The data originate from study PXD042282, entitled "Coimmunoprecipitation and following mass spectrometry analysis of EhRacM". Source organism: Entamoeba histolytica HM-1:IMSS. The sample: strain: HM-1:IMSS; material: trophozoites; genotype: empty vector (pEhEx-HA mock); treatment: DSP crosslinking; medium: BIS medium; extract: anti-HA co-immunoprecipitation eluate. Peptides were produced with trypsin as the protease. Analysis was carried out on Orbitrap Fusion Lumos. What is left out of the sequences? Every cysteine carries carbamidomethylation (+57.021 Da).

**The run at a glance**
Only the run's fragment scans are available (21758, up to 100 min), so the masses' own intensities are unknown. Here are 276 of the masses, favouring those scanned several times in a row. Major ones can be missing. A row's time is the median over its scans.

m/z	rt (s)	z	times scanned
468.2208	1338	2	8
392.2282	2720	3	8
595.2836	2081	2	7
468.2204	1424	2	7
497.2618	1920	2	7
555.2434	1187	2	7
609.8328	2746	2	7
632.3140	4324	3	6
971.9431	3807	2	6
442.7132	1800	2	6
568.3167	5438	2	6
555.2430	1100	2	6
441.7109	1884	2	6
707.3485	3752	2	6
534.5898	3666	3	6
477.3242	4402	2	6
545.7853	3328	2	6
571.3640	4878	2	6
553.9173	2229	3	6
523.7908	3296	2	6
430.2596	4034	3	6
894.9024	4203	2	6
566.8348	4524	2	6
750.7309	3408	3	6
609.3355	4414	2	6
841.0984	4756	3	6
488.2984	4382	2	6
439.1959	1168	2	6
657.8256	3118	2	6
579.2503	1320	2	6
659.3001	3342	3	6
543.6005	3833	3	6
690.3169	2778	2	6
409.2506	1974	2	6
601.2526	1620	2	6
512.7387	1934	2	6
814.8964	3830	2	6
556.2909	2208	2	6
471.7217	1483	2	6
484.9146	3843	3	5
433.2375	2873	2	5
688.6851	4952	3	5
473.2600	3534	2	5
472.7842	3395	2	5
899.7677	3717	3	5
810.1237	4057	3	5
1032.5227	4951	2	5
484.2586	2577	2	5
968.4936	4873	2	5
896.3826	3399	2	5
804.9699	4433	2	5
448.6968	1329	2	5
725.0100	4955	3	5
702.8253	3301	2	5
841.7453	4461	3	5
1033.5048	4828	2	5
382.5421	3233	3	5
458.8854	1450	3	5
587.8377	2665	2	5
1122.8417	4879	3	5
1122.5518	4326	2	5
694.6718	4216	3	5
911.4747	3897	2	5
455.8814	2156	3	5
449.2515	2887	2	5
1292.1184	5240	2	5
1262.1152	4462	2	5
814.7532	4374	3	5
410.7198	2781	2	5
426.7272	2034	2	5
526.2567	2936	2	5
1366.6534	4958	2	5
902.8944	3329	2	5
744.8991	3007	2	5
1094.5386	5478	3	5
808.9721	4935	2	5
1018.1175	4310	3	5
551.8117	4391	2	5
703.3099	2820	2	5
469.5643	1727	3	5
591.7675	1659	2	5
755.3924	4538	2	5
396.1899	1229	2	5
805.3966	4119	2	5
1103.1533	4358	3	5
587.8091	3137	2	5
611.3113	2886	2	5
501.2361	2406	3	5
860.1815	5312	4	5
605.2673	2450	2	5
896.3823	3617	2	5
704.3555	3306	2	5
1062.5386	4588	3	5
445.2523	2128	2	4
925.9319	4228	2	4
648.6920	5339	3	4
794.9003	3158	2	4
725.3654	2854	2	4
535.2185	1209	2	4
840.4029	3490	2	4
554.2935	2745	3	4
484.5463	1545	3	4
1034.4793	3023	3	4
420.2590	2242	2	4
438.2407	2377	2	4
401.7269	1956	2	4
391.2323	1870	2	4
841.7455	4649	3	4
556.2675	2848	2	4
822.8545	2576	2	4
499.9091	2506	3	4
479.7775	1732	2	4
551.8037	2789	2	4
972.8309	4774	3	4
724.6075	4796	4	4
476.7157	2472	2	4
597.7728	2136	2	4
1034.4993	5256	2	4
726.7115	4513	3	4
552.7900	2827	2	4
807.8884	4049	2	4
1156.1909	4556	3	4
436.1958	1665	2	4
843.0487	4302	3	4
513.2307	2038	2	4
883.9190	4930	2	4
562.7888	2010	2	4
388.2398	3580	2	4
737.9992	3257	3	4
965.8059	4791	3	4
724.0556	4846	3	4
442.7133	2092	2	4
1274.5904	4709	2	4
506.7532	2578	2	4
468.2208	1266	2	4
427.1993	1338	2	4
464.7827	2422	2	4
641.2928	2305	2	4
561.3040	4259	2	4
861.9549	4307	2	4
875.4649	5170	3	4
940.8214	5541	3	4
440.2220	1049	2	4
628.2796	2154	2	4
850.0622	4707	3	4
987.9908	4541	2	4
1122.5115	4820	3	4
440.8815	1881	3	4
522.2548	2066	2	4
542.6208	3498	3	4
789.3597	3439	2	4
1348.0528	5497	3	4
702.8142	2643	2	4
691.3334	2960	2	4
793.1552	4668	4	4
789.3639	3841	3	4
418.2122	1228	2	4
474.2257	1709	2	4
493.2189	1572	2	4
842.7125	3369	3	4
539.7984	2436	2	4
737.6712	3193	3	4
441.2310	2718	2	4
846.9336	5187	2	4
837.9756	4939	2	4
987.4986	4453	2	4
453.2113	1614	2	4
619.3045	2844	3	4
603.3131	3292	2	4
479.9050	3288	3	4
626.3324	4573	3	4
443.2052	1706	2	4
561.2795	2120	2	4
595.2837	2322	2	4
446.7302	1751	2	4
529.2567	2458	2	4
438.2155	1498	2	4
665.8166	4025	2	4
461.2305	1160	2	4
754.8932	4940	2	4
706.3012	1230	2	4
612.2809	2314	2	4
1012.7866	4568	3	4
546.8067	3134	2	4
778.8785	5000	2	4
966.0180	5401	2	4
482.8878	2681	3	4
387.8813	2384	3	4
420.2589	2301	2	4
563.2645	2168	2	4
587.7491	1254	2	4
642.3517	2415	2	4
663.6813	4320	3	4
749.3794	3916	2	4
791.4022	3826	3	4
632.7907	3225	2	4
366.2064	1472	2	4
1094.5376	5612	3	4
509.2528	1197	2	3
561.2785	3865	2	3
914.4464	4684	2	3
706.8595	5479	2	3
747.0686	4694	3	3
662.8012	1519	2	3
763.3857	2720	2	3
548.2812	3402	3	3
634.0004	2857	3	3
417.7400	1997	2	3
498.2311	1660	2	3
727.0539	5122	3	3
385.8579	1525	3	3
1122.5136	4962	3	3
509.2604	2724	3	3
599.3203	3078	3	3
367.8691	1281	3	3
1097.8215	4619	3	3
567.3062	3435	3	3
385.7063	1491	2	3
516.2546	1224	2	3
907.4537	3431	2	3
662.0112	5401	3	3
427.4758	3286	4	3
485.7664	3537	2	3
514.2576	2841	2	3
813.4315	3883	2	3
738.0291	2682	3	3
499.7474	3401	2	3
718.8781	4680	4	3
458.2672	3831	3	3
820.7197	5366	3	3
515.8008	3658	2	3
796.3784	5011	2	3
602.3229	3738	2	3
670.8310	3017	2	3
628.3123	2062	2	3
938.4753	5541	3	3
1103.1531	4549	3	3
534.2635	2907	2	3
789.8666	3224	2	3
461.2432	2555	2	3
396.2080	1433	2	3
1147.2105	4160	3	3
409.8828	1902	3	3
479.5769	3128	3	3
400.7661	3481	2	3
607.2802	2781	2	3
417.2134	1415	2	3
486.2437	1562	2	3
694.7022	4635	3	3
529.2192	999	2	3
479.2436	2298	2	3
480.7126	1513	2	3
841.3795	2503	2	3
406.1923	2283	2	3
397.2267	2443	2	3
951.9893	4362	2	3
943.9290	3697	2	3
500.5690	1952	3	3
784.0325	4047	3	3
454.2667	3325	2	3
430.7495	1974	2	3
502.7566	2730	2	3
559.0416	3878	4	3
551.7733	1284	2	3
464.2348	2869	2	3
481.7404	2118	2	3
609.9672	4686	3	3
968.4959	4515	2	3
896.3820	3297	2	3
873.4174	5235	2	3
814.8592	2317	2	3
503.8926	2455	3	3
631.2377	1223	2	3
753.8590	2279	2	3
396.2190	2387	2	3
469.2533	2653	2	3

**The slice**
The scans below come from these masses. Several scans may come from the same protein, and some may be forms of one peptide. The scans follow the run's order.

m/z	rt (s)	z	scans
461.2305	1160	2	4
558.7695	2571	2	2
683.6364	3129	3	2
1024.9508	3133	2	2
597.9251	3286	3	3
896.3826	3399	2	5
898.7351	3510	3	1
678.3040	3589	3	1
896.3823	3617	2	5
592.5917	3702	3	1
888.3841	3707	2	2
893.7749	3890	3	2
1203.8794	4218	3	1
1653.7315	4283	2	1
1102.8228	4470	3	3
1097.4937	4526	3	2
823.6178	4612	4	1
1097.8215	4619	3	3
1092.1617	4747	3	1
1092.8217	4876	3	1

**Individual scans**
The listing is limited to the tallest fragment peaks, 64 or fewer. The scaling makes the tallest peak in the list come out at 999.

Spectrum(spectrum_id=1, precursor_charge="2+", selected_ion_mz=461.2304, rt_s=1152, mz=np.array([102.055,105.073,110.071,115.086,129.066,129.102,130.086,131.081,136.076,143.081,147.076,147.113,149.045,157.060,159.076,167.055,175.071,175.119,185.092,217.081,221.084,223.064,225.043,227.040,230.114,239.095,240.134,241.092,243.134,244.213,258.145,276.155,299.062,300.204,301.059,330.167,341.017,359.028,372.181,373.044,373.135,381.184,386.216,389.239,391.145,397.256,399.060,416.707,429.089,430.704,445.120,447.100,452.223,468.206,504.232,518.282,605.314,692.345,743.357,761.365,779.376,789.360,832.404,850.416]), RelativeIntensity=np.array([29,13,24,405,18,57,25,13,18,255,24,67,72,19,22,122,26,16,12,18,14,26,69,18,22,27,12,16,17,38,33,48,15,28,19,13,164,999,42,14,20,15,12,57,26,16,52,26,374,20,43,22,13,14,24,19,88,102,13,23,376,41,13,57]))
What each peak is: y1 = 147.113; y2 = 276.155; y3 = 389.239; y4 = 518.282; y5 = 605.314; y6 = 692.345; y7 = 779.376; y8 = 850.416; b2 = 143.081; b3 = 230.114; y1-H2O = 129.102; y1-NH3 = 130.086; y2-H2O = 258.145; y7-H2O = 761.365; y7-H2O²⁺ = 381.184; y8-H2O = 832.404; y8-H2O²⁺ = 416.707; a2 = 115.086; parent-H2O²⁺ = 452.223; SEL internal = 330.167; SSSE internal = 391.145; immonium E = 102.055
Putative IDs:
1. AASSSELEK (prob. 99%)
From: Actin (EHI_107290, P11426)

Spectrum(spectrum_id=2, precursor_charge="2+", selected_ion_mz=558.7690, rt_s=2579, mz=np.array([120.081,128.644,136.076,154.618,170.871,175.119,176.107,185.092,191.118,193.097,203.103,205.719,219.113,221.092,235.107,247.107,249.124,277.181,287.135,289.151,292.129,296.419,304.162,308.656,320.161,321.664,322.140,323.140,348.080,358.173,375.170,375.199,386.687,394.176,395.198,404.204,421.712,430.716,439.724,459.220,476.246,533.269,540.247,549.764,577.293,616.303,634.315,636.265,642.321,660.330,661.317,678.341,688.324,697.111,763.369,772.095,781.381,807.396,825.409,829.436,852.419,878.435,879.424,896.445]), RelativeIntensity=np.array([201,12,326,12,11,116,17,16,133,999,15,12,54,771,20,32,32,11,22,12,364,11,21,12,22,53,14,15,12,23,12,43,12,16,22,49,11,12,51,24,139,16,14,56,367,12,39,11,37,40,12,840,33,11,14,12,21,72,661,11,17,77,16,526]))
What each peak is: y1 = 175.119; y2 = 304.162; y3 = 375.199; y4 = 476.246; y5 = 577.293; y5²⁺ = 289.151; y6 = 678.341; y7 = 825.409; y8 = 896.445; b2 = 221.092; b3 = 292.129; b5 = 540.247; y2-NH3 = 287.135; y3-NH3 = 358.173; y4-NH3 = 459.220; y6-H2O = 660.330; y6-NH3 = 661.317; y7-H2O = 807.396; y7-H2O²⁺ = 404.204; y8-H2O = 878.435; y8-NH3 = 879.424; y8-H2O²⁺ = 439.724; a2 = 193.097; parent-H2O²⁺ = 549.764; TT-H2O internal = 185.092; AF-CO internal = 191.118; TT internal = 203.103; AF internal = 219.113; YA internal = 235.107; FT internal = 249.124; AFT internal = 320.161; immonium F = 120.081; immonium Y = 136.076
Putative IDs:
1. GYAFTTTAER (prob. 99%)
From: Actin (EHI_107290, P11426)

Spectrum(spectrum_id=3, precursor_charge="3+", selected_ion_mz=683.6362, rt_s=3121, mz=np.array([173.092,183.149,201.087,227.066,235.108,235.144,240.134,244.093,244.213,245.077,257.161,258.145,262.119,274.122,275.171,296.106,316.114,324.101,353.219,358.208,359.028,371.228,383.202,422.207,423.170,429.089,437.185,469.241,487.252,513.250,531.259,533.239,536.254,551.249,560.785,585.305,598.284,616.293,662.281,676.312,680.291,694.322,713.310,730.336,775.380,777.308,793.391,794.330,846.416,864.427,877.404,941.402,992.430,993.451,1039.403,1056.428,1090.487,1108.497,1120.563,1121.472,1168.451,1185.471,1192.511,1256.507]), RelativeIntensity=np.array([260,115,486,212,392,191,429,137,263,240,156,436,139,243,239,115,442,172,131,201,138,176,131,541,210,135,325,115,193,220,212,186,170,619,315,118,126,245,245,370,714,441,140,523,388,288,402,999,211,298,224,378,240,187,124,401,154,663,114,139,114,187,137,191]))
What each peak is: y2 = 275.171; y3 = 422.207; y4 = 551.249; y5 = 680.291; y6 = 794.330; y7 = 941.402; y8 = 1056.428; y9 = 1185.471; y10 = 1256.507; b2 = 258.145; b3 = 371.228; b4 = 531.259; b5 = 694.322; b6 = 793.391; b7 = 864.427; b9 = 1108.497; y2-H2O = 257.161; y3-CH4SO = 358.208; y4-CH4SO = 487.252; y4-H2O = 533.239; y5-CH4SO = 616.293; y5-H2O = 662.281; y6-CH4SO = 730.336; y6-NH3 = 777.308; y7-CH4SO = 877.404; y8-CH4SO = 992.430; y8-NH3 = 1039.403; y9-CH4SO = 1121.472; y9-NH3 = 1168.451; y10-CH4SO = 1192.511; b2-H2O = 240.134; b3-H2O = 353.219; b4-H2O = 513.250; b5-H2O = 676.312; b6-H2O = 775.380; b7-H2O = 846.416; b9-H2O = 1090.487; AE-CO internal = 173.092; AE internal = 201.087; ED-H2O internal = 227.066; NE internal = 244.093; ED internal = 245.077; FN internal = 262.119; LC internal = 274.122; CY-CO internal = 296.106; AED internal = 316.114; CY internal = 324.101; CYV internal = 423.170; LCY internal = 437.185; LCYV internal = 536.254
Putative IDs:
1. EKLCYVAEDFNEEM(ox)QK (prob. 99%)
From: Actin (EHI_107290, P11426)

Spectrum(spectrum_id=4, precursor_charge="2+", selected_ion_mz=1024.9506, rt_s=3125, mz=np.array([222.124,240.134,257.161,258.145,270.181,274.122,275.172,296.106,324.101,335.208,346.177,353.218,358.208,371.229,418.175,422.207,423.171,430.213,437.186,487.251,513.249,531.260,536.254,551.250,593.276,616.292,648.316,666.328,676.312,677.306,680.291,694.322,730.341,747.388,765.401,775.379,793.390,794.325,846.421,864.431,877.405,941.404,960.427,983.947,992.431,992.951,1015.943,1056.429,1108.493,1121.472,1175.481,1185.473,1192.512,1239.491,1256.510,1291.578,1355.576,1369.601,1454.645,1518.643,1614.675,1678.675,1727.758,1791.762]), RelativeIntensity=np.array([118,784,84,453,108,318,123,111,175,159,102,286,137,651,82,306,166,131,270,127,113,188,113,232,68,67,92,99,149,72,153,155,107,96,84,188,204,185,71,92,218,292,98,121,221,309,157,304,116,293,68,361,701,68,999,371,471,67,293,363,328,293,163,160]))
The same neutral mass as scan 3, at another charge and at about the same time. Shared peaks include scan 3's y2, y3, y4, y5, y7, y8, y9 and y10.
What each peak is: y2 = 275.172; y3 = 422.207; y4 = 551.250; y5 = 680.291; y7 = 941.404; y8 = 1056.429; y9 = 1185.473; y10 = 1256.510; y11 = 1355.576; y12 = 1518.643; y13 = 1678.675; y14 = 1791.762; y15²⁺ = 960.427; b2 = 258.145; b3 = 371.229; b4 = 531.260; b5 = 694.322; b6 = 793.390; b7 = 864.431; b9 = 1108.493; b11 = 1369.601; y2-H2O = 257.161; y3-CH4SO = 358.208; y4-CH4SO = 487.251; y5-CH4SO = 616.292; y6-CH4SO = 730.341; y7-CH4SO = 877.405; y8-CH4SO = 992.431; y9-CH4SO = 1121.472; y10-CH4SO = 1192.512; y10-NH3 = 1239.491; y11-CH4SO = 1291.578; y12-CH4SO = 1454.645; y13-CH4SO = 1614.675; y14-CH4SO = 1727.758; b2-H2O = 240.134; b3-H2O = 353.218; b4-H2O = 513.249; b5-H2O = 676.312; b6-H2O = 775.379; b7-H2O = 846.421; a5 = 666.328; a6 = 765.401; parent-CH4SO²⁺ = 992.951; parent-H2O²⁺ = 1015.943; LC internal = 274.122; CY-CO internal = 296.106; CY internal = 324.101; CYV internal = 423.171; LCY internal = 437.186; LCYV internal = 536.254
Putative IDs:
1. EKLCYVAEDFNEEM(ox)QK (prob. 99%)
From: Actin (EHI_107290, P11426)

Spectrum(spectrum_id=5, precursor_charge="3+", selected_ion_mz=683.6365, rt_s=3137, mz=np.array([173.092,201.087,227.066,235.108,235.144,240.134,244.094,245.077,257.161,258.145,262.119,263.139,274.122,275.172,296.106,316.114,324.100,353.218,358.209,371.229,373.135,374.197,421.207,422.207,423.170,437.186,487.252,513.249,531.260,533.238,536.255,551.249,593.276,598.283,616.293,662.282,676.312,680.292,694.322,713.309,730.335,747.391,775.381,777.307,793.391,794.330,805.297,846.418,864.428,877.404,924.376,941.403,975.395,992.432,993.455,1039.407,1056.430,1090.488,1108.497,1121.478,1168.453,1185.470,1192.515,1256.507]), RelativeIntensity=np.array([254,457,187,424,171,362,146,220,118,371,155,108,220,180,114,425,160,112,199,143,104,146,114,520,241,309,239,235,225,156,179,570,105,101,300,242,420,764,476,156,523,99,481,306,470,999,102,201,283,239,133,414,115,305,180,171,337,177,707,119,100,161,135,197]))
The same precursor as scan 3 and at about the same time. Shared peaks include that scan's y3, y4, y5, y6, y7, y8, y9 and y10.
What each peak is: y2 = 275.172; y3 = 422.207; y4 = 551.249; y5 = 680.292; y6 = 794.330; y7 = 941.403; y8 = 1056.430; y9 = 1185.470; y10 = 1256.507; b2 = 258.145; b3 = 371.229; b4 = 531.260; b5 = 694.322; b6 = 793.391; b7 = 864.428; b9 = 1108.497; y2-H2O = 257.161; y3-CH4SO = 358.209; y4-CH4SO = 487.252; y4-H2O = 533.238; y5-CH4SO = 616.293; y5-H2O = 662.282; y6-CH4SO = 730.335; y6-NH3 = 777.307; y7-CH4SO = 877.404; y7-NH3 = 924.376; y8-CH4SO = 992.432; y8-NH3 = 1039.407; y9-CH4SO = 1121.478; y9-NH3 = 1168.453; y10-CH4SO = 1192.515; b2-H2O = 240.134; b3-H2O = 353.218; b4-H2O = 513.249; b5-H2O = 676.312; b6-H2O = 775.381; b7-H2O = 846.418; b9-H2O = 1090.488; AE-CO internal = 173.092; AE internal = 201.087; ED-H2O internal = 227.066; YV-CO internal = 235.144; NE internal = 244.094; ED internal = 245.077; FN internal = 262.119; YV internal = 263.139; LC internal = 274.122; CY-CO internal = 296.106; AED internal = 316.114; CY internal = 324.100; NEE internal = 373.135; CYV internal = 423.170; LCY internal = 437.186; LCYV internal = 536.255
Putative IDs:
1. EKLCYVAEDFNEEM(ox)QK (prob. 99%)
From: Actin (EHI_107290, P11426)

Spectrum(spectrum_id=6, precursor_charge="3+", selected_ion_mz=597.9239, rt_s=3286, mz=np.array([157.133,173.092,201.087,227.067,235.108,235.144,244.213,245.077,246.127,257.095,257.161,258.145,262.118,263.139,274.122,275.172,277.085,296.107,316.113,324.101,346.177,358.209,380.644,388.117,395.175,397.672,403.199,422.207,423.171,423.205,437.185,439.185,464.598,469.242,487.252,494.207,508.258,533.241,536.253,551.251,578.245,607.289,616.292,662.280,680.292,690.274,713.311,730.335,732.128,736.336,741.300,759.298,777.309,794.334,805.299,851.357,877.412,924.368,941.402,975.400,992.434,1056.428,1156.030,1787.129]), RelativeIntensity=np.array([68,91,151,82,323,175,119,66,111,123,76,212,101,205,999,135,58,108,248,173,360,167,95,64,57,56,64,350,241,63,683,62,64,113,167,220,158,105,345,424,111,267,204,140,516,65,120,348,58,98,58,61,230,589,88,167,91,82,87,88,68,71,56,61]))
Compared with scan 4, the neutral mass is about 257.14 Da lighter. Recurring here: that scan's y2, y3, y4, y5, y7 and y8. Moved by the same mass: scan 4's b4 to 274.122 (b2 here), b5 to 437.185 (b3 here), b6 to 536.253 (b4 here), b7 to 607.289 (b5 here), b9 to 851.357 (b7 here).
What each peak is: y2 = 275.172; y3 = 422.207; y4 = 551.251; y5 = 680.292; y6 = 794.334; y6²⁺ = 397.672; y7 = 941.402; y8 = 1056.428; b2 = 274.122; b3 = 437.185; b4 = 536.253; b5 = 607.289; b6 = 736.336; b7 = 851.357; y2-H2O = 257.161; y2-NH3 = 258.145; y3-CH4SO = 358.209; y4-CH4SO = 487.252; y4-H2O = 533.241; y5-CH4SO = 616.292; y5-H2O = 662.280; y6-CH4SO = 730.335; y6-NH3 = 777.309; y7-NH3 = 924.368; y8-CH4SO = 992.434; a2 = 246.127; a4 = 508.258; AE-CO internal = 173.092; AE internal = 201.087; ED-H2O internal = 227.067; YV-CO internal = 235.144; ED internal = 245.077; FN internal = 262.118; YV internal = 263.139; EM(ox) internal = 277.085; CY-CO internal = 296.107; AED internal = 316.113; CY internal = 324.101; CYV internal = 423.171; CYVA internal = 494.207
Putative IDs:
1. LCYVAEDFNEEM(ox)QK (prob. 99%)
From: Actin (EHI_107290, P11426)

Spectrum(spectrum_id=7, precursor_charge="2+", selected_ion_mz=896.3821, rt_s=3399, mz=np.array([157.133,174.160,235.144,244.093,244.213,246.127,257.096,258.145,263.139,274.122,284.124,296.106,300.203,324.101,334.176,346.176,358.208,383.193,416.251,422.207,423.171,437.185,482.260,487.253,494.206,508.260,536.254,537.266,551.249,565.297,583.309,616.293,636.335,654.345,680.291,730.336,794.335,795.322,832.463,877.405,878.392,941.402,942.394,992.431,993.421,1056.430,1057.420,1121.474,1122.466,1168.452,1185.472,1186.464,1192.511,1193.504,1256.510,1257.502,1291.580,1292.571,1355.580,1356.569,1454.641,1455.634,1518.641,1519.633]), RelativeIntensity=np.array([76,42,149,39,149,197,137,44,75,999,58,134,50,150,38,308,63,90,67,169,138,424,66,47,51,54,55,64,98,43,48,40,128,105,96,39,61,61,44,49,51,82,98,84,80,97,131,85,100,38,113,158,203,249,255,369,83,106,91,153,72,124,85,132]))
The same neutral mass as scan 6, at another charge, but 2 min later. The peaks in common include scan 6's b3, b4, y3, y4, y5, y6, y7 and y8.
What each peak is: y3 = 422.207; y4 = 551.249; y5 = 680.291; y6 = 794.335; y7 = 941.402; y8 = 1056.430; y9 = 1185.472; y10 = 1256.510; y11 = 1355.580; y12 = 1518.641; b2 = 274.122; b3 = 437.185; b4 = 536.254; y2-NH3 = 258.145; y3-CH4SO = 358.208; y4-CH4SO = 487.253; y5-CH4SO = 616.293; y6-CH4SO = 730.336; y7-CH4SO = 877.405; y8-CH4SO = 992.431; y9-CH4SO = 1121.474; y9-NH3 = 1168.452; y10-CH4SO = 1192.511; y11-CH4SO = 1291.580; y12-CH4SO = 1454.641; a2 = 246.127; a4 = 508.260; YVA internal = 334.176; CYV internal = 423.171; CYVA internal = 494.206; y10-CH4SO isotope = 1193.504; y12-CH4SO isotope = 1455.634; y12 isotope = 1519.633
Putative IDs:
1. LCYVAEDFNEEM(ox)QK (prob. 99%)
From: Actin (EHI_107290, P11426)

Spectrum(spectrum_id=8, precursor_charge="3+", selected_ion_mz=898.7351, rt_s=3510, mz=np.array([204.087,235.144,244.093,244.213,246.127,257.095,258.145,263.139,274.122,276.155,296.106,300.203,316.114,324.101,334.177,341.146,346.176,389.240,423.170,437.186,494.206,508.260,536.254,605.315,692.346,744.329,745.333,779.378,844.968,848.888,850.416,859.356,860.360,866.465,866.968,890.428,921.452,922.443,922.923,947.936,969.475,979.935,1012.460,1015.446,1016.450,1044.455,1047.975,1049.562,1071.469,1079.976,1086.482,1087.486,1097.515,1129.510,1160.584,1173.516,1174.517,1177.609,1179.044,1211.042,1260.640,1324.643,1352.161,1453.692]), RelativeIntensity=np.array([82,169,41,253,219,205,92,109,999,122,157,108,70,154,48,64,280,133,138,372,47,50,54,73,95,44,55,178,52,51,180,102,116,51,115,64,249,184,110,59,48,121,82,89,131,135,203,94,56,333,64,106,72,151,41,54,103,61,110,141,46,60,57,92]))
Against scan 6, the neutral mass is about 902.43 Da heavier. Shared peaks include scan 6's b2, b3 and b4. Shifted by that mass, divided by the ion's charge: scan 6's y2 to 1177.609 (y11 here), y3 to 1324.643 (y12 here), y4 to 1453.692 (y13 here), y6²⁺ to 848.888 (y15²⁺ here).
What each peak is: y2 = 276.155; y3 = 389.240; y5 = 605.315; y6 = 692.346; y7 = 779.378; y8 = 850.416; y9 = 921.452; y11 = 1177.609; y12 = 1324.643; y13 = 1453.692; y15²⁺ = 848.888; y17²⁺ = 979.935; y18²⁺ = 1044.455; y19²⁺ = 1079.976; y20²⁺ = 1129.510; y21²⁺ = 1211.042; b2 = 274.122; b3 = 437.186; b4 = 536.254; y2-H2O = 258.145; y11-NH3 = 1160.584; y12-CH4SO = 1260.640; y17-CH4SO²⁺ = 947.936; y18-CH4SO²⁺ = 1012.460; y19-CH4SO²⁺ = 1047.975; y19-NH3²⁺ = 1071.469; y20-CH4SO²⁺ = 1097.515; y21-CH4SO²⁺ = 1179.044; a2 = 246.127; a4 = 508.260; YV-CO internal = 235.144; NE internal = 244.093; YV internal = 263.139; CY-CO internal = 296.106; AED internal = 316.114; CY internal = 324.101; YVA internal = 334.177; CYV internal = 423.170; CYVA internal = 494.206
Putative IDs:
1. LCYVAEDFNEEM(ox)QKAASSSELEK (prob. 99%)
From: Actin (EHI_107290, P11426)

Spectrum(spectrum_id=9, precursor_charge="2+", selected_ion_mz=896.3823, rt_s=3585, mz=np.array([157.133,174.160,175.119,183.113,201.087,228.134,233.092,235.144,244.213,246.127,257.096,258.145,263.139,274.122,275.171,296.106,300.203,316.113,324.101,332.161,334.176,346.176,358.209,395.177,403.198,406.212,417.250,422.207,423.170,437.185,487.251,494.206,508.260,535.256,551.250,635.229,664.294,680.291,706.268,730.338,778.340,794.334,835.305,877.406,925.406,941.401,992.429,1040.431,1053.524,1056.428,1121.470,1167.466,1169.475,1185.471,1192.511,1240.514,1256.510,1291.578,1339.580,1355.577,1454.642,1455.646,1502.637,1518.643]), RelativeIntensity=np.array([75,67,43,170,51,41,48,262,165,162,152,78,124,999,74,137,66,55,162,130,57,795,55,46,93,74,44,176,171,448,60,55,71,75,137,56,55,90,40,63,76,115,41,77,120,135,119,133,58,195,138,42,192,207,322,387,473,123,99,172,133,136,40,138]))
Same neutral mass as scan 6, in a different charge state, but 5 min later. The peaks in common include that scan's b3, y2, y3, y4, y5, y6, y7 and y8.
What each peak is: y2 = 275.171; y3 = 422.207; y4 = 551.250; y5 = 680.291; y6 = 794.334; y7 = 941.401; y8 = 1056.428; y9 = 1185.471; y10 = 1256.510; y11 = 1355.577; y12 = 1518.643; b2 = 274.122; b3 = 437.185; y2-NH3 = 258.145; y3-CH4SO = 358.209; y4-CH4SO = 487.251; y6-CH4SO = 730.338; y7-CH4SO = 877.406; y8-CH4SO = 992.429; y9-CH4SO = 1121.470; y9-H2O = 1167.466; y10-CH4SO = 1192.511; y11-CH4SO = 1291.578; y12-CH4SO = 1454.642; a2 = 246.127; AED internal = 316.113; YVA internal = 334.176; CYV internal = 423.170; CYVA internal = 494.206; y12-CH4SO isotope = 1455.646
Putative IDs:
1. LCYVAEDFNEEM(ox)QK (prob. 99%)
From: Actin (EHI_107290, P11426)

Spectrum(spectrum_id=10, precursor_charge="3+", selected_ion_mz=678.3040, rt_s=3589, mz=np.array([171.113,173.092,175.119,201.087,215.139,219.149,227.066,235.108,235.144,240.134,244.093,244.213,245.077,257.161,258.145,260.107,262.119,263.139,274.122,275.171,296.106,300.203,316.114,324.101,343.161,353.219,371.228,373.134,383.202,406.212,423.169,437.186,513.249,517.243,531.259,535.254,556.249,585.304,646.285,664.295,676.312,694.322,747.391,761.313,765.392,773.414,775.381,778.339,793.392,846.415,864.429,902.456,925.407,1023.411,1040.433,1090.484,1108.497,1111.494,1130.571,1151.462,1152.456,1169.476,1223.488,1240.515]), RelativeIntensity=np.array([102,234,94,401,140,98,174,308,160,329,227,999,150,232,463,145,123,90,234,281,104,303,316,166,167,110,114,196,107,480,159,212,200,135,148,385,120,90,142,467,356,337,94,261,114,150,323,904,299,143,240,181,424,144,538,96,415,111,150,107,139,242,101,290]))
Compared with scan 4, this peptide measures about 16.00 Da lighter. Shared peaks include that scan's b2, b3, b4, b5, b6, b7, b9 and y2. Moved by the same mass: scan 4's y3 to 406.212, y4 to 535.254, y5 to 664.295, y7 to 925.407, y8 to 1040.433.
What each peak is: y2 = 275.171; y3 = 406.212; y4 = 535.254; y5 = 664.295; y6 = 778.339; y7 = 925.407; y8 = 1040.433; y9 = 1169.476; y10 = 1240.515; b2 = 258.145; b3 = 371.228; b4 = 531.259; b5 = 694.322; b6 = 793.392; b7 = 864.429; b9 = 1108.497; y2-H2O = 257.161; y4-H2O = 517.243; y5-H2O = 646.285; y6-NH3 = 761.313; y8-NH3 = 1023.411; y9-H2O = 1151.462; y9-NH3 = 1152.456; y10-NH3 = 1223.488; b2-H2O = 240.134; b3-H2O = 353.219; b4-H2O = 513.249; b5-H2O = 676.312; b6-H2O = 775.381; b7-H2O = 846.415; b9-H2O = 1090.484; a6 = 765.392; VA internal = 171.113; AE-CO internal = 173.092; AE internal = 201.087; ED-H2O internal = 227.066; YV-CO internal = 235.144; NE internal = 244.093; ED internal = 245.077; MQ internal = 260.107; FN internal = 262.119; YV internal = 263.139; LC internal = 274.122; CY-CO internal = 296.106; AED internal = 316.114; CY internal = 324.101; NEE internal = 373.134; CYV internal = 423.169; LCY internal = 437.186
Putative IDs:
1. EKLCYVAEDFNEEMQK (prob. 99%)
From: Actin (EHI_107290, P11426)

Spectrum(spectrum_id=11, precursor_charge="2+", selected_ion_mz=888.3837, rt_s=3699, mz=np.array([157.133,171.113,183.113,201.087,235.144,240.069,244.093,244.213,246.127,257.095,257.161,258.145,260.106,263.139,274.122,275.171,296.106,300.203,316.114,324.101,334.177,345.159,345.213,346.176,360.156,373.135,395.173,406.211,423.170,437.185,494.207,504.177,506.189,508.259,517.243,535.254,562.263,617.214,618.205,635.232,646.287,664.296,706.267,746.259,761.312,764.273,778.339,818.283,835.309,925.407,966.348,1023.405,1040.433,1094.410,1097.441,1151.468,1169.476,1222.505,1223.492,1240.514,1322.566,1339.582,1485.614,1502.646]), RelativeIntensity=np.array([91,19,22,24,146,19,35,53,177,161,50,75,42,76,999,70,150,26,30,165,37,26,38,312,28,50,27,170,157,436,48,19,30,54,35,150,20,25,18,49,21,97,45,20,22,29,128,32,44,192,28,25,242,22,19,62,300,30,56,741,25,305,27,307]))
Compared with scan 7, the neutral mass is about 16.00 Da lighter. The peaks in common include that scan's b2 and b3. Shifted by that mass: that scan's y3 to 406.211, y4 to 535.254, y5 to 664.296, y6 to 778.339, y7 to 925.407.
What each peak is: y2 = 275.171; y3 = 406.211; y4 = 535.254; y5 = 664.296; y6 = 778.339; y7 = 925.407; y8 = 1040.433; y9 = 1169.476; y10 = 1240.514; y11 = 1339.582; y12 = 1502.646; b2 = 274.122; b3 = 437.185; y2-H2O = 257.161; y2-NH3 = 258.145; y4-H2O = 517.243; y5-H2O = 646.287; y6-NH3 = 761.312; y8-NH3 = 1023.405; y9-H2O = 1151.468; y10-H2O = 1222.505; y11-NH3 = 1322.566; y12-NH3 = 1485.614; b10-H2O = 1223.492; a2 = 246.127; VA internal = 171.113; AE internal = 201.087; YV-CO internal = 235.144; NE internal = 244.093; MQ internal = 260.106; YV internal = 263.139; CY-CO internal = 296.106; AED internal = 316.114; CY internal = 324.101; YVA internal = 334.177; NEE internal = 373.135; CYV internal = 423.170; CYVA internal = 494.207; NEEM internal = 504.177; EDFN internal = 506.189
Putative IDs:
1. LCYVAEDFNEEMQK (prob. 99%)
From: Actin (EHI_107290, P11426)

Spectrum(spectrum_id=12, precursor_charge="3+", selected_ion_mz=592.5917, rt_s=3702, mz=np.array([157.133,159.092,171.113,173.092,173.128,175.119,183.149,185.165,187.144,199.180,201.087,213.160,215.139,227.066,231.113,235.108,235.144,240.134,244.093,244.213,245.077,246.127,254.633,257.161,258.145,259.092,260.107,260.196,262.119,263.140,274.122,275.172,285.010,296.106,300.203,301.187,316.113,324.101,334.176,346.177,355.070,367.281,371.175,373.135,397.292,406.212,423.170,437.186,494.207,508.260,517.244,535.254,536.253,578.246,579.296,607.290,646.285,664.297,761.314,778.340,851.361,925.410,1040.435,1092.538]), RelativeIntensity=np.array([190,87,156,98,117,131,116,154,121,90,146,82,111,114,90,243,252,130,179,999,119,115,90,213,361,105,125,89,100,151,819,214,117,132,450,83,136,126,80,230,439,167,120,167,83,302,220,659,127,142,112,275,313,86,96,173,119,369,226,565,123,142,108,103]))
Same neutral mass as scan 11, in a different charge state and at about the same time. Recurring here: scan 11's b3, y2, y3, y4, y5, y6, y7 and y8.
What each peak is: y2 = 275.172; y3 = 406.212; y4 = 535.254; y5 = 664.297; y6 = 778.340; y7 = 925.410; y8 = 1040.435; b2 = 274.122; b3 = 437.186; b4 = 536.253; b5 = 607.290; b7 = 851.361; y2-H2O = 257.161; y2-NH3 = 258.145; y4-H2O = 517.244; y5-H2O = 646.285; y6-NH3 = 761.314; a2 = 246.127; a4 = 508.260; a5 = 579.296; AED internal = 316.113; YVA internal = 334.176; NEE internal = 373.135; CYV internal = 423.170; CYVA internal = 494.207
Putative IDs:
1. LCYVAEDFNEEMQK (prob. 99%)
From: Actin (EHI_107290, P11426)

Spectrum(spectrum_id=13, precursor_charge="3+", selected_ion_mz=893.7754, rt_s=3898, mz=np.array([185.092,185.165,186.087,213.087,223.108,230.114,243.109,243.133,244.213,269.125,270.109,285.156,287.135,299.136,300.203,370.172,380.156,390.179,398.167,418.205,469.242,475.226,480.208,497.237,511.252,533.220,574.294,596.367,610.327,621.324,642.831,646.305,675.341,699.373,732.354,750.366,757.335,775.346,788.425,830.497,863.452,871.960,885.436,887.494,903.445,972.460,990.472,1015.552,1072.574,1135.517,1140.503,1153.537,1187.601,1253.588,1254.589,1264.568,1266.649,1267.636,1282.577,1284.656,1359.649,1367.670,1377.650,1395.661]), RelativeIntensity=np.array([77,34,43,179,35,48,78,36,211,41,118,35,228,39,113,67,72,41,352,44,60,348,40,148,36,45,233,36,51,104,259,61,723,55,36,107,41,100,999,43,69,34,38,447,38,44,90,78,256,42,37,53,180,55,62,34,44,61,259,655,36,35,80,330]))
What each peak is: y3 = 418.205; y4 = 475.226; y5 = 574.294; y6 = 675.341; y7 = 788.425; y8 = 887.494; y9 = 1015.552; y10 = 1072.574; y11 = 1187.601; y12 = 1284.656; y12²⁺ = 642.831; y13²⁺ = 699.373; b3 = 230.114; b6 = 533.220; b7 = 646.305; b8 = 775.346; b9 = 903.445; b10 = 990.472; b11 = 1153.537; b12 = 1282.577; b13 = 1395.661; y2-NH3 = 287.135; y12-H2O = 1266.649; y12-NH3 = 1267.636; b4-H2O = 299.136; b8-H2O = 757.335; b9-H2O = 885.436; b10-H2O = 972.460; b11-H2O = 1135.517; b12-H2O = 1264.568; b13-H2O = 1377.650; a12 = 1254.589; a13 = 1367.670; PD-CO internal = 185.092; GQ internal = 186.087; PD internal = 213.087; EL internal = 243.133; PDG internal = 270.109; GQV internal = 285.156; PDGQ internal = 398.167; PDGQV internal = 497.237
Putative IDs:
1. AASSSELEKSYELPDGQVITVGNER (prob. 99%)
From: Actin (EHI_107290, P11426)

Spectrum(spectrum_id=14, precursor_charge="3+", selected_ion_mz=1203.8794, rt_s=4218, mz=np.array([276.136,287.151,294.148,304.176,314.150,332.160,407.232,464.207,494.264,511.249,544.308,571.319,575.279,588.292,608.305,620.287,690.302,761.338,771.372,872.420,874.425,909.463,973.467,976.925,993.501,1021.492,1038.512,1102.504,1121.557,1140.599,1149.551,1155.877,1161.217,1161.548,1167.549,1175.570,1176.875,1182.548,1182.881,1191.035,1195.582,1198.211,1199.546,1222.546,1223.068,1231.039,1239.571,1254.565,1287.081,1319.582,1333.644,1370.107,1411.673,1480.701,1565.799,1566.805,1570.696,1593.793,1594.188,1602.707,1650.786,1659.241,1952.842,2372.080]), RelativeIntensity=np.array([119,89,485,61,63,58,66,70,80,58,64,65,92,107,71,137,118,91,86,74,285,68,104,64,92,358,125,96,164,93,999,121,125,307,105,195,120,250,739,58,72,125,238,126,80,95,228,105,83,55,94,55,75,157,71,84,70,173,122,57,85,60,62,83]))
What each peak is: y2 = 294.148; y3 = 407.232; y4 = 494.264; y5 = 608.305; y6 = 771.372; y7 = 872.420; y8 = 973.467; y9 = 1102.504; y10 = 1239.571; y10²⁺ = 620.287; y21²⁺ = 1231.039; b2 = 304.176; b3 = 464.207; b5 = 690.302; b6 = 761.338; b7 = 874.425; b8 = 1021.492; b8²⁺ = 511.249; b9 = 1149.551; b9²⁺ = 575.279; b11 = 1333.644; b12 = 1480.701; b13 = 1593.793; b21²⁺ = 1254.565; y2-H2O = 276.136; y5-CH4SO = 544.308; y8-CH4SO = 909.463; y9-CH4SO = 1038.512; y10-CH4SO = 1175.570; y10-NH3 = 1222.546; y10-CH4SO²⁺ = 588.292; y17-CH4SO = 1952.842; b2-NH3 = 287.151; a8 = 993.501; a9 = 1121.557; a13 = 1565.799; parent-CH4SO³⁺ = 1182.548; parent-NH3³⁺ = 1198.211; PSF-H2O internal = 314.150; PSF internal = 332.160; parent-CH4SO³⁺ isotope = 1182.881; a13 isotope = 1566.805
Putative IDs:
1. FRCPEALFQPSFLGM(ox)ECNGIHETTYNSIM(ox)K (prob. 99%)
From: Actin (EHI_107290, P11426)

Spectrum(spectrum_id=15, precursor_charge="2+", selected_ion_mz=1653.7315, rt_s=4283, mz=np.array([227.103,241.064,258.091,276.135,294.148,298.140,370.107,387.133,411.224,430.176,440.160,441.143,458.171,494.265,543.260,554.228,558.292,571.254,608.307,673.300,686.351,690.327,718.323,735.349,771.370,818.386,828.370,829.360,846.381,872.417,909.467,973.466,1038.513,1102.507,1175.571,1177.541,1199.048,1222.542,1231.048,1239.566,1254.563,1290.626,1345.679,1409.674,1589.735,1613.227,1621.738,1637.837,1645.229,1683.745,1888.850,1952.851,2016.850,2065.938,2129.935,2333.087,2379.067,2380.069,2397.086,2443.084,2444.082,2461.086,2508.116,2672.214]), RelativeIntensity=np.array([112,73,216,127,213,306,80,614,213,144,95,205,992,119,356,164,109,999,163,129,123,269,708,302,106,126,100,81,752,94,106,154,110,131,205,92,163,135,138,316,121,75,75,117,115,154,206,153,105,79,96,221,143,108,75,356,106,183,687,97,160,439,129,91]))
Against scan 14, this peptide measures about 303.17 Da lighter. Recurring here: that scan's y4, y5, y6, y7, y8, y9, y10 and y21²⁺. Moved by the same mass: that scan's b5 to 387.133 (b3 here), b6 to 458.171 (b4 here), b7 to 571.254 (b5 here), b8 to 718.323 (b6 here), b9 to 846.381 (b7 here).
What each peak is: y2 = 294.148; y4 = 494.265; y5 = 608.307; y6 = 771.370; y7 = 872.417; y8 = 973.466; y9 = 1102.507; y10 = 1239.566; y12 = 1409.674; y14 = 1683.745; y17 = 2016.850; y18 = 2129.935; y21 = 2461.086; y21²⁺ = 1231.048; b2 = 258.091; b3 = 387.133; b4 = 458.171; b5 = 571.254; b6 = 718.323; b7 = 846.381; b10 = 1177.541; b11 = 1290.626; y8-CH4SO = 909.467; y9-CH4SO = 1038.513; y10-CH4SO = 1175.571; y10-NH3 = 1222.542; y12-CH4SO = 1345.679; y17-CH4SO = 1952.851; y18-CH4SO = 2065.938; y21-CH4SO = 2397.086; y21-H2O = 2443.084; y21-CH4SO²⁺ = 1199.048; y23-CH4SO = 2672.214; b4-H2O = 440.160; b7-H2O = 828.370; b7-NH3 = 829.360; a4 = 430.176; a5 = 543.260; a6 = 690.327; a7 = 818.386; parent-CH4SO²⁺ = 1621.738; parent-NH3²⁺ = 1645.229; PE internal = 227.103; FQ internal = 276.135; PEA internal = 298.140; PEAL internal = 411.224; PEALF internal = 558.292; PEALFQ internal = 686.351; y21-H2O isotope = 2444.082
Putative IDs:
1. CPEALFQPSFLGM(ox)ECNGIHETTYNSIM(ox)K (prob. 99%)
From: Actin (EHI_107290, P11426)

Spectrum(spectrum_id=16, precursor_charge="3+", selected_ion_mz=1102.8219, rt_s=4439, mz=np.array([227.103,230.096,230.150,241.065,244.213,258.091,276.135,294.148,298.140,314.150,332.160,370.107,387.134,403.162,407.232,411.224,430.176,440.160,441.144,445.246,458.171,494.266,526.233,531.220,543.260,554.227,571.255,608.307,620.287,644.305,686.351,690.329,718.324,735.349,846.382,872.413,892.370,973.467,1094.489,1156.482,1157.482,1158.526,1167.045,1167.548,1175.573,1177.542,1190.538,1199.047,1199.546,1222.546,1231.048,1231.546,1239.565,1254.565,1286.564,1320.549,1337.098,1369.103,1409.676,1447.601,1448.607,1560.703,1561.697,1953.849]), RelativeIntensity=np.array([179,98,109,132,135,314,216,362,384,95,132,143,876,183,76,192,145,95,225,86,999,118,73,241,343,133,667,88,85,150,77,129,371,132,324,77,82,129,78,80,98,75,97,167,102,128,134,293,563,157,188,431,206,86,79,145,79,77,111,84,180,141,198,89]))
The same neutral mass as scan 15, in a different charge state, but 3 min later. The peaks in common include that scan's y2, y4, y5, y7, y8, y10, y12 and y21²⁺.
What each peak is: y2 = 294.148; y3 = 407.232; y4 = 494.266; y5 = 608.307; y7 = 872.413; y8 = 973.467; y10 = 1239.565; y10²⁺ = 620.287; y12 = 1409.676; y21²⁺ = 1231.048; b2 = 258.091; b3 = 387.134; b4 = 458.171; b5 = 571.255; b6 = 718.324; b7 = 846.382; b10 = 1177.542; y2-CH4SO = 230.150; y2-H2O = 276.135; y10-CH4SO = 1175.573; y10-NH3 = 1222.546; y21-CH4SO²⁺ = 1199.047; y22-NH3²⁺ = 1286.564; b4-H2O = 440.160; a2 = 230.096; a4 = 430.176; a5 = 543.260; a6 = 690.329; PE internal = 227.103; PEA internal = 298.140; PSF-H2O internal = 314.150; PSF internal = 332.160; PEAL internal = 411.224; PSFL internal = 445.246; PEALFQ internal = 686.351; y21-CH4SO²⁺ isotope = 1199.546; y21²⁺ isotope = 1231.546
Putative IDs:
1. CPEALFQPSFLGM(ox)ECNGIHETTYNSIM(ox)K (prob. 99%)
From: Actin (EHI_107290, P11426)

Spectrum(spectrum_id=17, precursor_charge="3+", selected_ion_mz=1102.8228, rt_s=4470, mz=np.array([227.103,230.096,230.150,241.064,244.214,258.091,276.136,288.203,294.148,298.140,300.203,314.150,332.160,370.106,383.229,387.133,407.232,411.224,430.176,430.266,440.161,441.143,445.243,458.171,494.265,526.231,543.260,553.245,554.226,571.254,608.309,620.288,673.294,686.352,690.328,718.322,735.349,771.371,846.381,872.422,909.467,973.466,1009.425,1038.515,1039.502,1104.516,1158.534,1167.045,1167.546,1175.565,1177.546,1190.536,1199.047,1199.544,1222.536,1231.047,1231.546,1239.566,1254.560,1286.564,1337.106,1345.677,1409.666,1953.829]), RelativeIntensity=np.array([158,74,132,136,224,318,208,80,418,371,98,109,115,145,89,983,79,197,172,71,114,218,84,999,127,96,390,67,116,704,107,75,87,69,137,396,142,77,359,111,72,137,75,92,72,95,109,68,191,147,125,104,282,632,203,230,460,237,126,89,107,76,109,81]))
Same neutral mass as scan 15, at another charge, but 3 min later. Recurring here: that scan's y4, y5, y6, y7, y8, y10, y12 and y21²⁺.
What each peak is: y2 = 294.148; y3 = 407.232; y4 = 494.265; y5 = 608.309; y6 = 771.371; y7 = 872.422; y8 = 973.466; y10 = 1239.566; y10²⁺ = 620.288; y12 = 1409.666; y21²⁺ = 1231.047; b2 = 258.091; b3 = 387.133; b4 = 458.171; b5 = 571.254; b6 = 718.322; b7 = 846.381; y2-CH4SO = 230.150; y2-H2O = 276.136; y4-CH4SO = 430.266; y8-CH4SO = 909.467; y9-CH4SO = 1038.515; y10-CH4SO = 1175.565; y10-NH3 = 1222.536; y12-CH4SO = 1345.677; y21-CH4SO²⁺ = 1199.047; y22-NH3²⁺ = 1286.564; b4-H2O = 440.161; b5-H2O = 553.245; a2 = 230.096; a4 = 430.176; a5 = 543.260; a6 = 690.328; PE internal = 227.103; PEA internal = 298.140; PSF-H2O internal = 314.150; PSF internal = 332.160; PEAL internal = 411.224; PSFL internal = 445.243; PEALFQ internal = 686.352; y21-CH4SO²⁺ isotope = 1199.544; y21²⁺ isotope = 1231.546
Putative IDs:
1. CPEALFQPSFLGM(ox)ECNGIHETTYNSIM(ox)K (prob. 99%)
From: Actin (EHI_107290, P11426)

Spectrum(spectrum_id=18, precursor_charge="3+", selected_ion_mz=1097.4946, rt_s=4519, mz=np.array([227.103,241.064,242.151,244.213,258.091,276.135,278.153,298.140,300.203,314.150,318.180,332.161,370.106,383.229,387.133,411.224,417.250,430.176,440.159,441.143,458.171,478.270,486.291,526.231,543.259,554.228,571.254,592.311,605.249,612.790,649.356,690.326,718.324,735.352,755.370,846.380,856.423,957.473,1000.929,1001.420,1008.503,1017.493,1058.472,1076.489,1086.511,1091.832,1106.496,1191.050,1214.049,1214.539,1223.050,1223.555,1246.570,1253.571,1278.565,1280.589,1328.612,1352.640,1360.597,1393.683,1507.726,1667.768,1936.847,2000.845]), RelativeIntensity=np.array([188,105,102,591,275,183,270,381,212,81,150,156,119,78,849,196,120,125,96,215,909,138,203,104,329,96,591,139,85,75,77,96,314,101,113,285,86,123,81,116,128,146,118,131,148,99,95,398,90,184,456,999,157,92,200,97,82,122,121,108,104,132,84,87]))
Relative to scan 16, this peptide measures about 15.98 Da lighter. Shared peaks include that scan's b2, b3, b4, b5, b6 and b7. Shifted by that mass, divided by the ion's charge: that scan's y5 to 592.311, y7 to 856.423, y8 to 957.473, y12 to 1393.683, y21²⁺ to 1223.050.
What each peak is: y2 = 278.153; y4 = 478.270; y5 = 592.311; y6 = 755.370; y7 = 856.423; y8 = 957.473; y9 = 1086.511; y12 = 1393.683; y13 = 1507.726; y14 = 1667.768; y17 = 2000.845; y17²⁺ = 1000.929; y21²⁺ = 1223.050; y23²⁺ = 1360.597; b2 = 258.091; b3 = 387.133; b4 = 458.171; b5 = 571.254; b6 = 718.324; b7 = 846.380; y17-CH4SO = 1936.847; y21-CH4SO²⁺ = 1191.050; y21-H2O²⁺ = 1214.049; y21-NH3²⁺ = 1214.539; y22-NH3²⁺ = 1278.565; y23-CH4SO²⁺ = 1328.612; b4-H2O = 440.159; a4 = 430.176; a5 = 543.259; a6 = 690.326; PE internal = 227.103; FQ internal = 276.135; PEA internal = 298.140; PSF-H2O internal = 314.150; FLG internal = 318.180; PSF internal = 332.161; PEAL internal = 411.224; y21²⁺ isotope = 1223.555
Putative IDs:
1. CPEALFQPSFLGM(ox)ECNGIHETTYNSIMK (prob. 99%)
From: Actin (EHI_107290, P11426)

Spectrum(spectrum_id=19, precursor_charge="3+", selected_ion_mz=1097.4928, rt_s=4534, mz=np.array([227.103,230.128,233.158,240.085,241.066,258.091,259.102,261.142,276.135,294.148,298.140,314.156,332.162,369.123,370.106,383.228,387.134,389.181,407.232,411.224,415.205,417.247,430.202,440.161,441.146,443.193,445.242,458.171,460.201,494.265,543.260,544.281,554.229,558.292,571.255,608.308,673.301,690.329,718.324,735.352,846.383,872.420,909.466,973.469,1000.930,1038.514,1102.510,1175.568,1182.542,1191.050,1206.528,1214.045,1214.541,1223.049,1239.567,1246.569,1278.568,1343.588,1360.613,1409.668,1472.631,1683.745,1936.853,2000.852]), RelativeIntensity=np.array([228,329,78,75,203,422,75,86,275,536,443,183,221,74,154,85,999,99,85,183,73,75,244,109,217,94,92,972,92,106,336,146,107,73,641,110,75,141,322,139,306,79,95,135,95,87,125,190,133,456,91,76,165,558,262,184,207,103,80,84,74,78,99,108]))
The same precursor as scan 18 and at about the same time. A modification may sit on another residue here, which would move the fragments between the two sites. Recurring here: scan 18's b4, b5, b6, b7, y17, y17²⁺, y21²⁺ and y23²⁺.
What each peak is: y2 = 294.148; y3 = 407.232; y4 = 494.265; y5 = 608.308; y7 = 872.420; y8 = 973.469; y9 = 1102.510; y10 = 1239.567; y12 = 1409.668; y14 = 1683.745; y17 = 2000.852; y17²⁺ = 1000.930; y21²⁺ = 1223.049; y23²⁺ = 1360.613; b2 = 258.091; b3 = 387.134; b4 = 458.171; b5 = 571.255; b6 = 718.324; b7 = 846.383; y8-CH4SO = 909.466; y9-CH4SO = 1038.514; y10-CH4SO = 1175.568; y17-CH4SO = 1936.853; y21-CH4SO²⁺ = 1191.050; y21-H2O²⁺ = 1214.045; y21-NH3²⁺ = 1214.541; y22-NH3²⁺ = 1278.568; b3-H2O = 369.123; b4-H2O = 440.161; a5 = 543.260; a6 = 690.329; PE internal = 227.103; FQ internal = 276.135; PEA internal = 298.140; PSF internal = 332.162; PEAL internal = 411.224; PSFL internal = 445.242; PEALF internal = 558.292
Putative IDs:
1. CPEALFQPSFLGMECNGIHETTYNSIM(ox)K (prob. 99%)
From: Actin (EHI_107290, P11426)

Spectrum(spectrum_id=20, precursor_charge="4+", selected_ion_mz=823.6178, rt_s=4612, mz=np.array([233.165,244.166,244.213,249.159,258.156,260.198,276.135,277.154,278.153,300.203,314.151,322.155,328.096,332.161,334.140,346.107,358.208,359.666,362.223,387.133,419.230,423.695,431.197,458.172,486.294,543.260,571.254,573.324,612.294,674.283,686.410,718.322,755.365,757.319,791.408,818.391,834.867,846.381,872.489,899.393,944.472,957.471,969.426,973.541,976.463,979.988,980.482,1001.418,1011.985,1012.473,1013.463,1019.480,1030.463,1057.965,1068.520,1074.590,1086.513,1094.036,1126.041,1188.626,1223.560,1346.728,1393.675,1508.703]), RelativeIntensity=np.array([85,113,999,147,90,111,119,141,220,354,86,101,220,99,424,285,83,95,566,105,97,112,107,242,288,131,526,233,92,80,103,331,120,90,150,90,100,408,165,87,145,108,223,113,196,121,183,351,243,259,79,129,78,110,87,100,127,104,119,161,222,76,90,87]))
Against scan 18, the neutral mass is about 0.98 Da heavier. Recurring here: scan 18's b4, b5, b6, b7, y2, y8, y9 and y12. Moved by the same mass, divided by the ion's charge: that scan's y13 to 1508.703, y17²⁺ to 1001.418.
What each peak is: y2 = 278.153; y8 = 957.471; y9 = 1086.513; y10²⁺ = 612.294; y12 = 1393.675; y13 = 1508.703; y14²⁺ = 834.867; y15²⁺ = 899.393; y17²⁺ = 1001.418; y18²⁺ = 1057.965; b3 = 387.133; b4 = 458.172; b5 = 571.254; b6 = 718.322; b7 = 846.381; b9 = 1030.463; y17-CH4SO²⁺ = 969.426; a5 = 543.260; a7 = 818.391; PSF-H2O internal = 314.151; PSF internal = 332.161
Putative IDs:
1. CPEALFQPSFLGM(ox)ECN(deam)GIHETTYNSIMK (prob. 98%)
From: Actin (EHI_107290, P11426)

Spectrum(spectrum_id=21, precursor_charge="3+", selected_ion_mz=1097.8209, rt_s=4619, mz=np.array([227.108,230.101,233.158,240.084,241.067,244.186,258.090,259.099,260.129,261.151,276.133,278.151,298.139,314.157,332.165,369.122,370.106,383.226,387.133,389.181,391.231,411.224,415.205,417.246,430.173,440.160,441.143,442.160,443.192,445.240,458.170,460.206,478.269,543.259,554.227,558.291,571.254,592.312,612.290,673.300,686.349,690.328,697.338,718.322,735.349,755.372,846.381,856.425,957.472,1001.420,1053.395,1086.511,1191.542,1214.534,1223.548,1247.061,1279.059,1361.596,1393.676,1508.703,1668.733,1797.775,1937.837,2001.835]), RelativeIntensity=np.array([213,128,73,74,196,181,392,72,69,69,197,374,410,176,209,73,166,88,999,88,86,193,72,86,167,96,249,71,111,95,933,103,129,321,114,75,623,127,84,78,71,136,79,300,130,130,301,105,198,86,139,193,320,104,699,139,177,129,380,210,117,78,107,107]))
Same neutral mass as scan 20, in a different charge state and at about the same time. Recurring here: scan 20's b7, y2, y8, y9, y10²⁺, y12, y13 and y17²⁺.
What each peak is: y2 = 278.151; y4 = 478.269; y5 = 592.312; y6 = 755.372; y7 = 856.425; y8 = 957.472; y9 = 1086.511; y10²⁺ = 612.290; y12 = 1393.676; y12²⁺ = 697.338; y13 = 1508.703; y14 = 1668.733; y15 = 1797.775; y17 = 2001.835; y17²⁺ = 1001.420; y21²⁺ = 1223.548; b2 = 258.090; b3 = 387.133; b4 = 458.170; b5 = 571.254; b6 = 718.322; b7 = 846.381; y17-CH4SO = 1937.837; y21-CH4SO²⁺ = 1191.542; y21-H2O²⁺ = 1214.534; y22-NH3²⁺ = 1279.059; b3-H2O = 369.122; b4-H2O = 440.160; a4 = 430.173; a5 = 543.259; a6 = 690.328; FQ internal = 276.133; PEA internal = 298.139; SIM internal = 332.165; PEAL internal = 411.224; PEALF internal = 558.291; PEALFQ internal = 686.349
Putative IDs:
1. CPEALFQPSFLGM(ox)ECN(deam)GIHETTYNSIMK (prob. 99%)
From: Actin (EHI_107290, P11426)

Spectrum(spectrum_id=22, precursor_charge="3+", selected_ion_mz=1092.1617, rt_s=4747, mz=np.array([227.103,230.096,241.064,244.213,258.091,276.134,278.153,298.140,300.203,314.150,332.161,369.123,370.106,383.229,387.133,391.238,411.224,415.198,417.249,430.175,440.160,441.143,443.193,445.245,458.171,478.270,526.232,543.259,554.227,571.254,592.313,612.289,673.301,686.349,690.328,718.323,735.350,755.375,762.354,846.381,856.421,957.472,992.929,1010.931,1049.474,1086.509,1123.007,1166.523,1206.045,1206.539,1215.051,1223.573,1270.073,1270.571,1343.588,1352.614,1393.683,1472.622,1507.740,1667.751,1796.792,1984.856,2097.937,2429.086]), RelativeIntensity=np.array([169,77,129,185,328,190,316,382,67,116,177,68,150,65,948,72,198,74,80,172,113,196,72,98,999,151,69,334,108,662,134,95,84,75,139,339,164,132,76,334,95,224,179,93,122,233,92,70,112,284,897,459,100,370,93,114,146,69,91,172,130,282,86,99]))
Compared with scan 19, this peptide measures about 15.99 Da lighter. Shared peaks include that scan's b2, b3, b4, b5, b6 and b7. Shifted by that mass: that scan's y2 to 278.153, y3 to 391.238, y4 to 478.270, y5 to 592.313, y7 to 856.421.
What each peak is: y2 = 278.153; y3 = 391.238; y4 = 478.270; y5 = 592.313; y6 = 755.375; y7 = 856.421; y8 = 957.472; y9 = 1086.509; y10 = 1223.573; y10²⁺ = 612.289; y12 = 1393.683; y14 = 1667.751; y15 = 1796.792; y17 = 1984.856; y17²⁺ = 992.929; y18 = 2097.937; y18²⁺ = 1049.474; y19²⁺ = 1123.007; y20²⁺ = 1166.523; y21 = 2429.086; y21²⁺ = 1215.051; y23²⁺ = 1352.614; b2 = 258.091; b3 = 387.133; b4 = 458.171; b5 = 571.254; b6 = 718.323; b7 = 846.381; y10-NH3 = 1206.539; y21-H2O²⁺ = 1206.045; y22-H2O²⁺ = 1270.073; y22-NH3²⁺ = 1270.571; b3-H2O = 369.123; b4-H2O = 440.160; a2 = 230.096; a4 = 430.175; a5 = 543.259; a6 = 690.328; PE internal = 227.103; FQ internal = 276.134; PEA internal = 298.140; PSF-H2O internal = 314.150; PSF internal = 332.161; PEAL internal = 411.224; PSFL internal = 445.245; PEALFQ internal = 686.349
Putative IDs:
1. CPEALFQPSFLGMECNGIHETTYNSIMK (prob. 99%)
From: Actin (EHI_107290, P11426)

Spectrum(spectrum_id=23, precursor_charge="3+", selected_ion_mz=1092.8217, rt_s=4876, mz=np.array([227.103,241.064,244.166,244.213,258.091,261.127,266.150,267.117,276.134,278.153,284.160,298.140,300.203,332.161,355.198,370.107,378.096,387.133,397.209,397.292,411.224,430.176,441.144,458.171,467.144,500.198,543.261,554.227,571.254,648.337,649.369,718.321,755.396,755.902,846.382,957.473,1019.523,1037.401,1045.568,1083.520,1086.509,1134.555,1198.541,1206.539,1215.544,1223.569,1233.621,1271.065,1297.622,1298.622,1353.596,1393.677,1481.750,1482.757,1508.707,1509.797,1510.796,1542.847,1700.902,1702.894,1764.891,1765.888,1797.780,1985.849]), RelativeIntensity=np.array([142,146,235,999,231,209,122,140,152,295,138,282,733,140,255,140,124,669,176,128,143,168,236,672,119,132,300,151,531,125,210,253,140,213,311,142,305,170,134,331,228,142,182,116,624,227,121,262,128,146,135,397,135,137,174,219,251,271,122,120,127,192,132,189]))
What each peak is: y2 = 278.153; y8 = 957.473; y9 = 1086.509; y10 = 1223.569; y12 = 1393.677; y13 = 1508.707; y15 = 1797.780; y17 = 1985.849; y21²⁺ = 1215.544; b2 = 258.091; b3 = 387.133; b4 = 458.171; b5 = 571.254; b6 = 718.321; b7 = 846.382; y2-NH3 = 261.127; y10-NH3 = 1206.539; y22-NH3²⁺ = 1271.065; a4 = 430.176; a5 = 543.261; PEA internal = 298.140; PSF internal = 332.161; PEAL internal = 411.224
Putative IDs:
1. CPEALFQPSFLGMECN(deam)GIHETTYNSIMK as its M+1 isotope (prob. 90%)
From: Actin (EHI_107290, P11426)

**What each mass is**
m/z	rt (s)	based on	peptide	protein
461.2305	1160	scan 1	AASSSELEK	EHI_107290
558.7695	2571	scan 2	GYAFTTTAER	EHI_107290
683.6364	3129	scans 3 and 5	EKLCYVAEDFNEEM(ox)QK	EHI_107290
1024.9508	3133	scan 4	EKLCYVAEDFNEEM(ox)QK	EHI_107290
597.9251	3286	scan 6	LCYVAEDFNEEM(ox)QK	EHI_107290
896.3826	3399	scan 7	LCYVAEDFNEEM(ox)QK	EHI_107290
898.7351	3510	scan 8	LCYVAEDFNEEM(ox)QKAASSSELEK	EHI_107290
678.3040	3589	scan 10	EKLCYVAEDFNEEMQK	EHI_107290
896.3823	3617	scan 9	LCYVAEDFNEEM(ox)QK	EHI_107290
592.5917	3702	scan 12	LCYVAEDFNEEMQK	EHI_107290
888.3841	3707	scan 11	LCYVAEDFNEEMQK	EHI_107290
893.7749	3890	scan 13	AASSSELEKSYELPDGQVITVGNER	EHI_107290
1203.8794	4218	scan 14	FRCPEALFQPSFLGM(ox)ECNGIHETTYNSIM(ox)K	EHI_107290
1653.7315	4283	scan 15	CPEALFQPSFLGM(ox)ECNGIHETTYNSIM(ox)K	EHI_107290
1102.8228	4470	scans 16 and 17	CPEALFQPSFLGM(ox)ECNGIHETTYNSIM(ox)K	EHI_107290
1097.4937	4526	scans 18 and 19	CPEALFQPSFLGM(ox)ECNGIHETTYNSIMK	EHI_107290
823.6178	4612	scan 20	CPEALFQPSFLGM(ox)ECN(deam)GIHETTYNSIMK	EHI_107290
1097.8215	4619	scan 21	CPEALFQPSFLGM(ox)ECN(deam)GIHETTYNSIMK	EHI_107290
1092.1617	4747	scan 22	CPEALFQPSFLGMECNGIHETTYNSIMK	EHI_107290
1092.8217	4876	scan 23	CPEALFQPSFLGMECN(deam)GIHETTYNSIMK as its M+1 isotope	EHI_107290

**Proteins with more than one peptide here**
- Scans 1, 2, 3, 4, 5, 6, 7, 8, 9, 10, 11, 12, 13, 14, 15, 16, 17, 18, 19, 20, 21, 22 and 23: 8 peptides of Actin (EHI_107290, P11426). These scans cover residues 198-207 and 215-285 of its 376 residues.